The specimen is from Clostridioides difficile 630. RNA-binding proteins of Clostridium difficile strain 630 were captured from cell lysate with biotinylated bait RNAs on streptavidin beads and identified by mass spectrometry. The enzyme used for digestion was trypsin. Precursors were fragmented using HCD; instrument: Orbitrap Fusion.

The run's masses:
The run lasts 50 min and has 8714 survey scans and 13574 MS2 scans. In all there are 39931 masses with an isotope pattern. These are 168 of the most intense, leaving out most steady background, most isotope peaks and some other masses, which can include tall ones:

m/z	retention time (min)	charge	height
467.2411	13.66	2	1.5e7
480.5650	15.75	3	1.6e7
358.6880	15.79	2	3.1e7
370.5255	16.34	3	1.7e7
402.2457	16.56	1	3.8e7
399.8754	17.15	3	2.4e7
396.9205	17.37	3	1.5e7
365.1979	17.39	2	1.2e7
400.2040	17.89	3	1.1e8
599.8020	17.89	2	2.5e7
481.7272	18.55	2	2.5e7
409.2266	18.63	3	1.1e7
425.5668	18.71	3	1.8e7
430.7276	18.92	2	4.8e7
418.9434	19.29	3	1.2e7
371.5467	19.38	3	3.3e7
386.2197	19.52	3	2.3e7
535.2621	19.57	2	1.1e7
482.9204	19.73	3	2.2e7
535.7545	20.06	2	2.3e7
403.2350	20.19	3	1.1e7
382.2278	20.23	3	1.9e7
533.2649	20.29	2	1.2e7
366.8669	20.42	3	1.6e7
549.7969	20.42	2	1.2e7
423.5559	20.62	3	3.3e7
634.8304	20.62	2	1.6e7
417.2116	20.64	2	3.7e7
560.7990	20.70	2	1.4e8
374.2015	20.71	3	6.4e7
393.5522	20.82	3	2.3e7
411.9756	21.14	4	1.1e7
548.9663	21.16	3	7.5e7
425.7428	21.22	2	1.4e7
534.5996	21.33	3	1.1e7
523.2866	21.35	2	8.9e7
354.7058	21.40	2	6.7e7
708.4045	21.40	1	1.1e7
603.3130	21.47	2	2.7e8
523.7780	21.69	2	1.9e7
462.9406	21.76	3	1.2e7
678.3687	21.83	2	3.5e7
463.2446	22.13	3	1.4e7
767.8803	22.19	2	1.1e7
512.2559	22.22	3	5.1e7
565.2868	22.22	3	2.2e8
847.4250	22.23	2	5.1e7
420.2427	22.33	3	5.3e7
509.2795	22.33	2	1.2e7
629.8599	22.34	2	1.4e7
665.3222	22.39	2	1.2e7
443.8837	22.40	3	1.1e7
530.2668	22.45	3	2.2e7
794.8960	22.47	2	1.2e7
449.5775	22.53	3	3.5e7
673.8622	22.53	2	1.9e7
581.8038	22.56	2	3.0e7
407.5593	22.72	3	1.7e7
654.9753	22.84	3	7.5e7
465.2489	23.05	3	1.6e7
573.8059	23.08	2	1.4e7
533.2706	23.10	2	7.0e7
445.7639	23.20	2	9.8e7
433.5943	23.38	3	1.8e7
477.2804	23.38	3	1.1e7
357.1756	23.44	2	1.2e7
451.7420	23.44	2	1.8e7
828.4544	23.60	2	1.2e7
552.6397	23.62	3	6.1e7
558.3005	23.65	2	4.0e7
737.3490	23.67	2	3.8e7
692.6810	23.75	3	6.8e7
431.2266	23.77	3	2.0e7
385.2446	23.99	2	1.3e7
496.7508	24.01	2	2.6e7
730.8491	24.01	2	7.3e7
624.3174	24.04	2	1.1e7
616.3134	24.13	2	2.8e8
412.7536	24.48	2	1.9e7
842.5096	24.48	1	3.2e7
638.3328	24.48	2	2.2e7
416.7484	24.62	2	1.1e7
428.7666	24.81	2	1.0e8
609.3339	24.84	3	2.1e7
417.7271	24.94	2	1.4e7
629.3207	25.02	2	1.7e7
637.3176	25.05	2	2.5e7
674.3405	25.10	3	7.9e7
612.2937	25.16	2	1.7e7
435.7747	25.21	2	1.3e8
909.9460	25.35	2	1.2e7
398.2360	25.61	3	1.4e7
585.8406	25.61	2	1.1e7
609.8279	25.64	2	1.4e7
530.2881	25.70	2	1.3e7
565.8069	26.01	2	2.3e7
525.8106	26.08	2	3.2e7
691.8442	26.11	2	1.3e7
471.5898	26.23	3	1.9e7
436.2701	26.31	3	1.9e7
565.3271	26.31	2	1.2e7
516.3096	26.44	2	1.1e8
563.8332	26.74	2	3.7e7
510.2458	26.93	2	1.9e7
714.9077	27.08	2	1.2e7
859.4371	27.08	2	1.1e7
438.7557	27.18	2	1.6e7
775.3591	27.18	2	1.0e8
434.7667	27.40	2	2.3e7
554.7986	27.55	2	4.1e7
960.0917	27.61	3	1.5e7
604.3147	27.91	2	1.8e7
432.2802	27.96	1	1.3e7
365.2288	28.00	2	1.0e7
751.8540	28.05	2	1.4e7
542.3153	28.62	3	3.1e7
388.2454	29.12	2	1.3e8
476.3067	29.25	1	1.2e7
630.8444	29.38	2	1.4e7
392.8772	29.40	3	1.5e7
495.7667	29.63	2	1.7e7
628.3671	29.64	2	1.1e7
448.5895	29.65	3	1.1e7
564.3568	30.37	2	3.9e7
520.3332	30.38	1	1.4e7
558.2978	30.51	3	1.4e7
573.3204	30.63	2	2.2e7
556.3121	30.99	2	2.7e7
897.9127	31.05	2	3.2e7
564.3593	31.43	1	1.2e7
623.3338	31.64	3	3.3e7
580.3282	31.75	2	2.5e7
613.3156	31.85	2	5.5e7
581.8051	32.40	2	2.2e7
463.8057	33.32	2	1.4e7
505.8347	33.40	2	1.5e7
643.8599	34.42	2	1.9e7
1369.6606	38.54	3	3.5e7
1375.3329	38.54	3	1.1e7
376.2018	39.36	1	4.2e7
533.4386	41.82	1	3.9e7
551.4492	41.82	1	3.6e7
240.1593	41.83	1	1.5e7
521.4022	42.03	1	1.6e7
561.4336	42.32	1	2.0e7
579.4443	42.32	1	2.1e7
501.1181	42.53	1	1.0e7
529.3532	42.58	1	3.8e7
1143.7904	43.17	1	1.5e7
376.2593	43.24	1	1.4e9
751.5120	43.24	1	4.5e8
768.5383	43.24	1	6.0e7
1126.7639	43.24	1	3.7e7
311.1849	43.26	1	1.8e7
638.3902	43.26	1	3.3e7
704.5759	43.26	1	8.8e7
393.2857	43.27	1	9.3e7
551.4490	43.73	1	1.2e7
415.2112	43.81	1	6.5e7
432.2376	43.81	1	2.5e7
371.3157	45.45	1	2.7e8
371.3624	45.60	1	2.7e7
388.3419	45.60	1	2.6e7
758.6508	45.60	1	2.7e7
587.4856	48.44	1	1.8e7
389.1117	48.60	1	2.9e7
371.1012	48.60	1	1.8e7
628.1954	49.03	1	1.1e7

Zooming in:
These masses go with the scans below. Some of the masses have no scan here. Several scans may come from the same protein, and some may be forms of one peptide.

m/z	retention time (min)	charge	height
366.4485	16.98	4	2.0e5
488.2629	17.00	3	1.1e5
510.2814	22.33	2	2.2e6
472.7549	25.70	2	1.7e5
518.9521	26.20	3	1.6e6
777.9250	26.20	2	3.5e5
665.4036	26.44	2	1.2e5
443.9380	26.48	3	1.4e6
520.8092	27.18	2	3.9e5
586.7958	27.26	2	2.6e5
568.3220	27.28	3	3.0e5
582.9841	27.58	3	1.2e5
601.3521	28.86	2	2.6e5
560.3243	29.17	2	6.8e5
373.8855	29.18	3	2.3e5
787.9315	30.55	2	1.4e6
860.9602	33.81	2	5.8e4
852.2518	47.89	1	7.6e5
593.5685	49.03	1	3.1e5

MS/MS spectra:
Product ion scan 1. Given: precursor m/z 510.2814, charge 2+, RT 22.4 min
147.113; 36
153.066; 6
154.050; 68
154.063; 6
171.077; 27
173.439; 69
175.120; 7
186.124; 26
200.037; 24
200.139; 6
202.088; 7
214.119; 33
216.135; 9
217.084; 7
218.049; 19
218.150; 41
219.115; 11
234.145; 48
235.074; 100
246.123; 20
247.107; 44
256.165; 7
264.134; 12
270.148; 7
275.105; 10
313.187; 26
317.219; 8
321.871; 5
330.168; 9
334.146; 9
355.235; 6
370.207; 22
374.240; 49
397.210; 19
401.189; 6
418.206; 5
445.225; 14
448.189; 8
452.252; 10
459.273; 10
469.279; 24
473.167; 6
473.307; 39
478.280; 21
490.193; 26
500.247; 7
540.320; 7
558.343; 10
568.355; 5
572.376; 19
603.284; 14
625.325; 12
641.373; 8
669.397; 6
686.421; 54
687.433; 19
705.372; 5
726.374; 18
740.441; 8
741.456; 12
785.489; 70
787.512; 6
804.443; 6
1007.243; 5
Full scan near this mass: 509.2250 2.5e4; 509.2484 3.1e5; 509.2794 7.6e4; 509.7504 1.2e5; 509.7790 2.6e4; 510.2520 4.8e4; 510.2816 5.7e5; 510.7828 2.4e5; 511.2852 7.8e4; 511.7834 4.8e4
Match: SM(+15.99)VNVVGVAK
Match probability: 0.99
Protein: Ribonuclease J (rnj, Q18BF6)
Peak annotations:
- y1, 147.11
- y2, 218.15
- y3, 317.22
- y4, 374.24
- y5, 473.31
- y6, 572.38
- y7, 686.42
- y8, 785.49
- b2, 235.07
- b3, 334.15
- b4, 448.19
- y2-H2O, 200.14
- y7-NH3, 669.40
- b2-CH4SO, 171.08
- parent-CH4SO^2, 478.28
- int(VVG), 256.17
- int(VNV), 313.19
- int(VVGV), 355.24
- int(NVVG), 370.21

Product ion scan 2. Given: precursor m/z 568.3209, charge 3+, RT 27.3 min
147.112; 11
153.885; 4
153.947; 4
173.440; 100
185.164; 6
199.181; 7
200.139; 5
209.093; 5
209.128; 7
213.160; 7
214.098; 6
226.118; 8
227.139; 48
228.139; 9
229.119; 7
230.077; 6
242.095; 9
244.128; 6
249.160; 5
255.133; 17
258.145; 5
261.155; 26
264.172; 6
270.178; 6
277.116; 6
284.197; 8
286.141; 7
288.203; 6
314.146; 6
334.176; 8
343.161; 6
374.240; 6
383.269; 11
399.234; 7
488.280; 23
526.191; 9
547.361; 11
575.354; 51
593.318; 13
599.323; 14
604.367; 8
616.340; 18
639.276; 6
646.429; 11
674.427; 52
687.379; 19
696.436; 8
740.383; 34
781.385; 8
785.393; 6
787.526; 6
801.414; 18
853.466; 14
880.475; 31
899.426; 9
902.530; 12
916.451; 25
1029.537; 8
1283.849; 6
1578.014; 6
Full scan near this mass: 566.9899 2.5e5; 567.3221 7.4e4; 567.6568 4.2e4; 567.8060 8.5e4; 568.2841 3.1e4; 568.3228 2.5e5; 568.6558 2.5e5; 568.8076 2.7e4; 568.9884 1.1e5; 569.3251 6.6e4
Match: KYIGLVLDNAQNINK
Match probability: 0.99
Protein: GTP cyclohydrolase 1 type 2 homolog (SAMEA1402399_01830, A0AB74QBV6)
Peak annotations:
- y1, 147.11
- y2, 261.16
- y3, 374.24
- y4, 488.28
- y5, 616.34
- y6, 687.38
- y7, 801.41
- y8, 916.45
- y9, 1029.54
- b5, 575.35
- b6, 674.43
- b8, 902.53
- y2-NH3, 244.13
- y5-NH3, 599.32
- y8-NH3, 899.43
- a2, 264.17
- a5, 547.36
- a6, 646.43
- int(GLV), 270.18
- int(IGL), 284.20
- int(NAQ), 314.15
- int(YIG), 334.18
- int(LDN), 343.16

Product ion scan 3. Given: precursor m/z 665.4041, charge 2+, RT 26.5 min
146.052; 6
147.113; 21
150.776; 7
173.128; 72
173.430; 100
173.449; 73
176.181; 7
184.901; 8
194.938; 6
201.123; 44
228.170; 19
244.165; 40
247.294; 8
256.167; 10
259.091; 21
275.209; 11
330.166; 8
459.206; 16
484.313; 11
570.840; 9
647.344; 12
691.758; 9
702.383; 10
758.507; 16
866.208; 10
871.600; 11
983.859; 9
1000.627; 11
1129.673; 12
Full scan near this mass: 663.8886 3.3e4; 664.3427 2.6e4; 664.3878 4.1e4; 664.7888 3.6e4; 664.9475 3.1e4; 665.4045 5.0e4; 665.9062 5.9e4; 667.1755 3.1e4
Match: SIEEIKELIKK
Match probability: 0.99
Protein: GTP cyclohydrolase 1 type 2 homolog (SAMEA1402399_01830, A0AB74QBV6)
Peak annotations:
- y1, 147.11
- y2, 275.21
- y6, 758.51
- y7, 871.60
- y8, 1000.63
- y9, 1129.67
- b2, 201.12
- b3, 330.17
- b4, 459.21
- a2, 173.13
- int(IKEL), 484.31

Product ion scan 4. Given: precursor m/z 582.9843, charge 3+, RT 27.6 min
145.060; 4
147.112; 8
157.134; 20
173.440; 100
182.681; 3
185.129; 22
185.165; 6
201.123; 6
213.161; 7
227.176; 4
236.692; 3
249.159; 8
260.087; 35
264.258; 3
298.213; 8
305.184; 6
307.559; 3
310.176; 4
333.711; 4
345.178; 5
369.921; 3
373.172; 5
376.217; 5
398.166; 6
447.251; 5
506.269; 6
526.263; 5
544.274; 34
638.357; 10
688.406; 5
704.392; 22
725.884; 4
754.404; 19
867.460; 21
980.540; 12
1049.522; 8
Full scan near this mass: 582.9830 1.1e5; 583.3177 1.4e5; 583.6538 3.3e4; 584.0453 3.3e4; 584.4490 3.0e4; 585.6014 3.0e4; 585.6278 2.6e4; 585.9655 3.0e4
Match: SGDLVIISAHPIPGNEK
Match probability: 0.99
Protein: Ribonuclease J (rnj, Q18BF6)
Peak annotations:
- y1, 147.11
- y5, 544.27
- y7, 754.40
- y10, 1049.52
- y12^2, 638.36
- b2, 145.06
- b3, 260.09
- b4, 373.17
- y5-H2O, 526.26
- a4, 345.18
- int(PGNE), 398.17

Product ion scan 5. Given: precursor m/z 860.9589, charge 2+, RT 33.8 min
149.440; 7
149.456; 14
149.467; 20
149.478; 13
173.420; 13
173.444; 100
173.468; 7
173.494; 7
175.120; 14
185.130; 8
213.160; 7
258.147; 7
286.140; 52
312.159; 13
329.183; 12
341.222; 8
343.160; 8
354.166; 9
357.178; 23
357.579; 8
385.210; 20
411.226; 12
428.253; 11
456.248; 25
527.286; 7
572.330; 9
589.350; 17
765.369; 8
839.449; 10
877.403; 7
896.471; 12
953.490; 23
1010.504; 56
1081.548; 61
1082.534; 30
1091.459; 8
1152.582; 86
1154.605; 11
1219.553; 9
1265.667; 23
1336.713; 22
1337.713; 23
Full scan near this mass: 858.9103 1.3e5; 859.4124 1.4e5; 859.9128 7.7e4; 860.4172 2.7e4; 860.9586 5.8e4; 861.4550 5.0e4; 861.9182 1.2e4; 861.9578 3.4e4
Match: DGLVAIAAGGGSYPFVAR
Match probability: 0.99
Protein: GTP cyclohydrolase 1 type 2 homolog (SAMEA1402399_01830, A0AB74QBV6)
Peak annotations:
- y1, 175.12
- y5, 589.35
- y7, 839.45
- y8, 896.47
- y9, 953.49
- y10, 1010.50
- y11, 1081.55
- y12, 1152.58
- y13, 1265.67
- y14, 1336.71
- b3, 286.14
- b4, 385.21
- b5, 456.25
- y5-NH3, 572.33
- a3, 258.15
- a5, 428.25
- int(AI), 185.13
- int(LV), 213.16
- int(GLVA), 341.22
- y14 isotope, 1337.71

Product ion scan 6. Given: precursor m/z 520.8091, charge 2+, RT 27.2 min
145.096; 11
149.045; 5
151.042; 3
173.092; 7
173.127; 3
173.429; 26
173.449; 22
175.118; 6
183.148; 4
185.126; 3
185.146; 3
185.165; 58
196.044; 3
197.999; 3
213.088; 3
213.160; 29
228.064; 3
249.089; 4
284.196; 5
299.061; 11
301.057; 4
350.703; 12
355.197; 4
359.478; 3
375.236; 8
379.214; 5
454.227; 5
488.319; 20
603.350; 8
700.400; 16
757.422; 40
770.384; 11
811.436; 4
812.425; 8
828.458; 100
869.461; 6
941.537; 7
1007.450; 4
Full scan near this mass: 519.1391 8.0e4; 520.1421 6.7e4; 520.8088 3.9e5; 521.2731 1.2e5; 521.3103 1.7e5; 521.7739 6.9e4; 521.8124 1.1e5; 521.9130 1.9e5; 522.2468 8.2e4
Match: VLAGPDIISR
Match probability: 0.99
Protein: Ribonuclease J (rnj, Q18BF6)
Peak annotations:
- y1, 175.12
- y3, 375.24
- y4, 488.32
- y5, 603.35
- y6, 700.40
- y6^2, 350.70
- y7, 757.42
- y7^2, 379.21
- y8, 828.46
- y9, 941.54
- b2, 213.16
- b3, 284.20
- y8-NH3, 811.44
- a2, 185.17
- int(PD), 213.09

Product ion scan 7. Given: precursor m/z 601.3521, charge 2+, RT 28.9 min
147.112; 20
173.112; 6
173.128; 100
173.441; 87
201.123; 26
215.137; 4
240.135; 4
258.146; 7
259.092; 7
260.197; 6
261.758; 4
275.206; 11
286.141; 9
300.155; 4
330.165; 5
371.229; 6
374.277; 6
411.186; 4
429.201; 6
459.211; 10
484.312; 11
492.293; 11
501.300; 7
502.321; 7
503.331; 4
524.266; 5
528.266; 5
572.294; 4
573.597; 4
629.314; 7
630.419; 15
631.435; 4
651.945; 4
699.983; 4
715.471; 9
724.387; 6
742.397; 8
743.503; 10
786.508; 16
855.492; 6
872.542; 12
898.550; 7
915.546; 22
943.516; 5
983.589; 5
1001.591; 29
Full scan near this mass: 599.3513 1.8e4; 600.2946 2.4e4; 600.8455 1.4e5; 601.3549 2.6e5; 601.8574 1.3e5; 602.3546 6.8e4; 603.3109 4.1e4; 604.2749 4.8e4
Compared with scan 3, this peptide measures about 128.10 Da lighter. The peaks in common include that scan's b2, b3, b4 and y1. Moved by the same mass: that scan's y6 to 630.42 (y5 here), y7 to 743.50 (y6 here), y8 to 872.54 (y7 here), y9 to 1001.59 (y8 here).
Match: SIEEIKELIK
Match probability: 0.90
Protein: GTP cyclohydrolase 1 type 2 homolog (SAMEA1402399_01830, A0AB74QBV6)
Peak annotations:
- y1, 147.11
- y2, 260.20
- y4, 502.32
- y5, 630.42
- y6, 743.50
- y7, 872.54
- y8, 1001.59
- y8^2, 501.30
- b2, 201.12
- b3, 330.17
- b4, 459.21
- b5, 572.29
- y4-H2O, 484.31
- y8-H2O, 983.59
- y8-H2O^2, 492.29
- a2, 173.13
- int(KE-H2O), 240.14
- int(KE), 258.15
- int(EE), 259.09
- int(EIK), 371.23
Looks chimeric with: DGIEALDLVKK (2+), giving y2 275.21, b3 286.14, y3 374.28, y6 715.47, y7 786.51, y8 915.55

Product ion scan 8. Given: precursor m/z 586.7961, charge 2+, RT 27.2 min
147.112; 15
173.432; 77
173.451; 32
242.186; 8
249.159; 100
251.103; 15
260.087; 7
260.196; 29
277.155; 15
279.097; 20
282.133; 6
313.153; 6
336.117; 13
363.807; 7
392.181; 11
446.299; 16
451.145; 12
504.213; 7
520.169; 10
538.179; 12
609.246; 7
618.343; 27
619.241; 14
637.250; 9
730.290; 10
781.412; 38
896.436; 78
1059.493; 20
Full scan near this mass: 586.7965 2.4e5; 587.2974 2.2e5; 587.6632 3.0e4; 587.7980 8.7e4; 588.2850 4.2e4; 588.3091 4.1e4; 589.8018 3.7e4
Match: LYDYGDSVLK
Match probability: 0.99
Protein: GTP cyclohydrolase 1 type 2 homolog (SAMEA1402399_01830, A0AB74QBV6)
Peak annotations:
- y1, 147.11
- y2, 260.20
- y4, 446.30
- y6, 618.34
- y7, 781.41
- y8, 896.44
- y9, 1059.49
- b2, 277.16
- b3, 392.18
- y2-H2O, 242.19
- a2, 249.16
- int(YD-CO), 251.10
- int(GDS), 260.09
- int(YD), 279.10
- int(DYG), 336.12
- int(DYGD), 451.15

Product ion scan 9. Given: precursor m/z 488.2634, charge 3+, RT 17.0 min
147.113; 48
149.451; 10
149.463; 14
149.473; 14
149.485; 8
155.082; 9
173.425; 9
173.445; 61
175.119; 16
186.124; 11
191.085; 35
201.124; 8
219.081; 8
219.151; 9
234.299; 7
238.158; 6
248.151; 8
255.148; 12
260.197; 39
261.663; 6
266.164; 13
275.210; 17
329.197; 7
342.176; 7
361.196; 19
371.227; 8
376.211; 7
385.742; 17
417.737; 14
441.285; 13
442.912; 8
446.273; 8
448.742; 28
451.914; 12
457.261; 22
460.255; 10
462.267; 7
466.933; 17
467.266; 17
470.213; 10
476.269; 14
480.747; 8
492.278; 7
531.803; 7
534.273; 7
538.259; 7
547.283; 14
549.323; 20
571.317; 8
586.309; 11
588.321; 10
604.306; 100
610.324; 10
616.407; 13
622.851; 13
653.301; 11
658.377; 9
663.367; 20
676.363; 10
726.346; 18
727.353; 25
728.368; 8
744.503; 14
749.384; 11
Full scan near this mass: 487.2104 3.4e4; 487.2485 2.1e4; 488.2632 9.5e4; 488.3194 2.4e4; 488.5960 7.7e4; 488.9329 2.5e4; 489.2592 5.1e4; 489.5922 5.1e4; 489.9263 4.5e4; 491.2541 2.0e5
Match: M(+15.99)AFSEHKKVEIK
Match probability: 0.99
Protein: Ribonuclease J (rnj, Q18BF6)
Peak annotations:
- y1, 147.11
- y2, 260.20
- y5, 616.41
- y6, 744.50
- y7^2, 441.29
- y9^2, 549.32
- y10^2, 622.85
- y11^2, 658.38
- b2, 219.08
- y3-H2O, 371.23
- b2-CH4SO, 155.08
- a2, 191.09
- parent-CH4SO^3, 466.93
- parent-CH4SO^3 isotope, 467.27

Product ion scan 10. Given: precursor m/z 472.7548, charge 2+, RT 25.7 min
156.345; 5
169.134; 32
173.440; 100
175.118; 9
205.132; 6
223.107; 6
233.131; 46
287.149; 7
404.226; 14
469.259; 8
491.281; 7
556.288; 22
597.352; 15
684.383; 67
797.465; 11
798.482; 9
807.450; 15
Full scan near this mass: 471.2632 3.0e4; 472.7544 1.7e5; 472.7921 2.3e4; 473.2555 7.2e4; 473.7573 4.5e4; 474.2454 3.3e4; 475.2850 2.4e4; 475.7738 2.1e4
Match: M(+15.99)LKYFAR
Match probability: 0.90
Protein: Transcriptional regulator, Crp family (CD630_06290, Q189H6)
Peak annotations:
- y1, 175.12
- y4, 556.29
- y5, 684.38
- y6, 797.47
- a2, 233.13

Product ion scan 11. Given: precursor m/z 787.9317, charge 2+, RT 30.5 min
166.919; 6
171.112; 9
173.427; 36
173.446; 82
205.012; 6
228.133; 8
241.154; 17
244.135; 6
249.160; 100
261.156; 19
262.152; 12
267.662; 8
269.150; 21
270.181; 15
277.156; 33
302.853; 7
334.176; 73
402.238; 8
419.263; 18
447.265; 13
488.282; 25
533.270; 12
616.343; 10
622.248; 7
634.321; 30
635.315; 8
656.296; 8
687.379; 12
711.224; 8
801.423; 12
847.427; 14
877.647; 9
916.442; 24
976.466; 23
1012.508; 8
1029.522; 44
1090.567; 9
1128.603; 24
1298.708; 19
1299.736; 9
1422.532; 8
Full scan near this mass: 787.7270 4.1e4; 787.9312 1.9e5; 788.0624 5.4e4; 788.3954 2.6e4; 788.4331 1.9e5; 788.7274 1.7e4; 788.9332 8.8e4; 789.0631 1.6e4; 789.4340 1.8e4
Compared with scan 2, the neutral mass is about 128.09 Da lighter. Recurring here: scan 2's y2, y4, y5, y6, y7 and y8. Moved by the same mass: that scan's b5 to 447.27 (b4 here).
Match: YIGLVLDNAQNINK
Match probability: 0.99
Protein: GTP cyclohydrolase 1 type 2 homolog (SAMEA1402399_01830, A0AB74QBV6)
Peak annotations:
- y2, 261.16
- y4, 488.28
- y5, 616.34
- y6, 687.38
- y7, 801.42
- y8, 916.44
- y10, 1128.60
- y12, 1298.71
- b2, 277.16
- b3, 334.18
- b4, 447.27
- y9-NH3, 1012.51
- a2, 249.16
- a4, 419.26
- int(IG), 171.11
- int(NI), 228.13
- int(GLV), 270.18

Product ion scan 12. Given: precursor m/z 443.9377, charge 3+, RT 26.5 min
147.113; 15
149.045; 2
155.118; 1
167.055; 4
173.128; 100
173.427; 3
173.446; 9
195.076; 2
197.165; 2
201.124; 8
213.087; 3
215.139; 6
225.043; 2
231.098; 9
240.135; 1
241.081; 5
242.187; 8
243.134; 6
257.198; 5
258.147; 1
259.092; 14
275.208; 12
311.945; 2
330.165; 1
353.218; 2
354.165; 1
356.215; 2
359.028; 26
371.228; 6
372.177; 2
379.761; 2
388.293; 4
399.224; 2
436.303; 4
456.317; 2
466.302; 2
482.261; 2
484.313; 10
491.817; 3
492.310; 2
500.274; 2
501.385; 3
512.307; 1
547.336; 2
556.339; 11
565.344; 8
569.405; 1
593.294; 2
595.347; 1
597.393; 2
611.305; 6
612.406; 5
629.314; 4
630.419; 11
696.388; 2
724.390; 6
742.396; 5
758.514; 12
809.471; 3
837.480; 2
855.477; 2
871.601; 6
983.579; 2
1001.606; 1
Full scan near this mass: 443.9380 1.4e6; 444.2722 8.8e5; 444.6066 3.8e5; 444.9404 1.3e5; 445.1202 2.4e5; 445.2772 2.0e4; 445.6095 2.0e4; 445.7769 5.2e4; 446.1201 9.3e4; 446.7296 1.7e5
Same neutral mass as scan 3, at another charge and at about the same time. Shared peaks include scan 3's b2, b3, y1, y2, y6 and y7.
Match: SIEEIKELIKK
Match probability: 0.99
Protein: GTP cyclohydrolase 1 type 2 homolog (SAMEA1402399_01830, A0AB74QBV6)
Peak annotations:
- y1, 147.11
- y2, 275.21
- y3, 388.29
- y5, 630.42
- y6, 758.51
- y6^2, 379.76
- y7, 871.60
- y7^2, 436.30
- y9^2, 565.34
- b2, 201.12
- b3, 330.17
- y2-H2O, 257.20
- y5-H2O, 612.41
- y8-H2O^2, 491.82
- y8-NH3^2, 492.31
- y9-H2O^2, 556.34
- a2, 173.13
- int(IE-CO), 215.14
- int(EE-CO), 231.10
- int(KE-H2O), 240.14
- int(EE-H2O), 241.08
- int(IK), 242.19
- int(IE), 243.13
- int(KE), 258.15
- int(EE), 259.09
- int(EIK-H2O), 353.22
- int(IEE-H2O), 354.17
- int(ELI), 356.22
- int(EIK), 371.23
- int(IEE), 372.18
- int(IKEL), 484.31
- int(EEIK), 500.27

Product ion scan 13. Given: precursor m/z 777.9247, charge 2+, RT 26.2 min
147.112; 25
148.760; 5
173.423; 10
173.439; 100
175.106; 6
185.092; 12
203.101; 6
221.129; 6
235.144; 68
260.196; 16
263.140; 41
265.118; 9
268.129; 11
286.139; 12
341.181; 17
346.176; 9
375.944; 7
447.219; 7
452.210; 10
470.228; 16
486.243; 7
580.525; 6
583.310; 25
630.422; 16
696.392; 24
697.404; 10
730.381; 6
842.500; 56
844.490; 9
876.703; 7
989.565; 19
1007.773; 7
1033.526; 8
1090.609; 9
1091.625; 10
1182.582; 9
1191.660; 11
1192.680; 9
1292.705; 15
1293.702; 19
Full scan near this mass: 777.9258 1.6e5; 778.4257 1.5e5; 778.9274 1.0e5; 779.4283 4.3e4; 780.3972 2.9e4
Match: VYTTTFPDKEIIK
Match probability: 0.99
Protein: GTP cyclohydrolase 1 type 2 homolog (SAMEA1402399_01830, A0AB74QBV6)
Peak annotations:
- y1, 147.11
- y2, 260.20
- y5, 630.42
- y7, 842.50
- y8, 989.57
- y9, 1090.61
- y10, 1191.66
- y11, 1292.71
- b2, 263.14
- b10, 1182.58
- b3-H2O, 346.18
- b4-H2O, 447.22
- a2, 235.14
- int(TT-CO), 175.11
- int(TT-H2O), 185.09
- int(TT), 203.10
- int(YT), 265.12
- int(PDK), 341.18
- int(PDKEI), 583.31
- int(PDKEII), 696.39
- y11 isotope, 1293.70

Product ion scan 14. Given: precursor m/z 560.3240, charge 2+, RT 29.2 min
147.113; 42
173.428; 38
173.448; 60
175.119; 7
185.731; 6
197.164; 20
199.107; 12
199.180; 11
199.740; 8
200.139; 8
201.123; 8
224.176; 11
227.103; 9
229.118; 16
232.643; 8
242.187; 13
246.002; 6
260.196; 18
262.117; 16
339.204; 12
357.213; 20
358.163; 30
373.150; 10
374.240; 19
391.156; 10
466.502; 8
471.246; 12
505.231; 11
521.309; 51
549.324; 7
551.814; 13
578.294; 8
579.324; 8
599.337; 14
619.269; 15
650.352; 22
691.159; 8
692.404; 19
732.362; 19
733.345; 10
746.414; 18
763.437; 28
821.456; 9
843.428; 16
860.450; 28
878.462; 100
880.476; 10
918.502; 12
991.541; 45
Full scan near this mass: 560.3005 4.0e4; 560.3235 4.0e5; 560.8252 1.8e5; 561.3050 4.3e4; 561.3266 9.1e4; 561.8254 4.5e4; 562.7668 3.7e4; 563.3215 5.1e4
Match: KLDLEFNIK
Match probability: 0.99
Protein: GTP cyclohydrolase 1 type 2 homolog (SAMEA1402399_01830, A0AB74QBV6)
Peak annotations:
- y1, 147.11
- y2, 260.20
- y3, 374.24
- y4, 521.31
- y5, 650.35
- y6, 763.44
- y7, 878.46
- y8, 991.54
- b2, 242.19
- b3, 357.21
- b5, 599.34
- b6, 746.41
- b7, 860.45
- b2-H2O, 224.18
- b3-H2O, 339.20
- b7-NH3, 843.43
- parent-NH3^2, 551.81
- int(LD-CO), 201.12
- int(LD), 229.12
- int(FN), 262.12
- int(DLE), 358.16
- int(LDLE), 471.25
- int(DLEF), 505.23

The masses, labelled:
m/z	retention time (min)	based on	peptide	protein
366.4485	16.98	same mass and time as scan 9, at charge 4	M(+15.99)AFSEHKKVEIK	rnj
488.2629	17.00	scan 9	M(+15.99)AFSEHKKVEIK	rnj
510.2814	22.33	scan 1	SM(+15.99)VNVVGVAK	rnj
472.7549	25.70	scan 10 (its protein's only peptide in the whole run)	M(+15.99)LKYFAR	Transcriptional regulator, Crp family (Q189H6) (rests on one peptide)
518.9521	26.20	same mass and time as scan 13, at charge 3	VYTTTFPDKEIIK	GTP cyclohydrolase 1 type 2 homolog (A0AB74QBV6)
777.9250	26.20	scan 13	VYTTTFPDKEIIK	GTP cyclohydrolase 1 type 2 homolog (A0AB74QBV6)
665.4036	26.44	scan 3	SIEEIKELIKK	GTP cyclohydrolase 1 type 2 homolog (A0AB74QBV6)
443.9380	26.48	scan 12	SIEEIKELIKK	GTP cyclohydrolase 1 type 2 homolog (A0AB74QBV6)
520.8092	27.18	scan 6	VLAGPDIISR	rnj
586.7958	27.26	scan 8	LYDYGDSVLK	GTP cyclohydrolase 1 type 2 homolog (A0AB74QBV6)
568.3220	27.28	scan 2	KYIGLVLDNAQNINK	GTP cyclohydrolase 1 type 2 homolog (A0AB74QBV6)
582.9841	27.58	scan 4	SGDLVIISAHPIPGNEK	rnj
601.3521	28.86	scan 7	SIEEIKELIK	GTP cyclohydrolase 1 type 2 homolog (A0AB74QBV6)
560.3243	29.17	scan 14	KLDLEFNIK	GTP cyclohydrolase 1 type 2 homolog (A0AB74QBV6)
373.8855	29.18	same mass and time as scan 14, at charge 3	KLDLEFNIK	GTP cyclohydrolase 1 type 2 homolog (A0AB74QBV6)
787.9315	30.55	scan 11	YIGLVLDNAQNINK	GTP cyclohydrolase 1 type 2 homolog (A0AB74QBV6)
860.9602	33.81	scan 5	DGLVAIAAGGGSYPFVAR	GTP cyclohydrolase 1 type 2 homolog (A0AB74QBV6)
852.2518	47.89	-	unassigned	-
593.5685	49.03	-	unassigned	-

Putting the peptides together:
- Scans 1, 4, 6 and 9: 4 peptides of Ribonuclease J (rnj, Q18BF6). These scans cover residues 261-270, 314-342 and 483-492 of its 558 residues.
- Scans 2, 3, 5, 7, 8, 11, 12, 13 and 14: 8 peptides of GTP cyclohydrolase 1 type 2 homolog (SAMEA1402399_01830, A0AB74QBV6). These scans cover residues 12-20, 43-70, 167-177 and 185-212 of its 289 residues.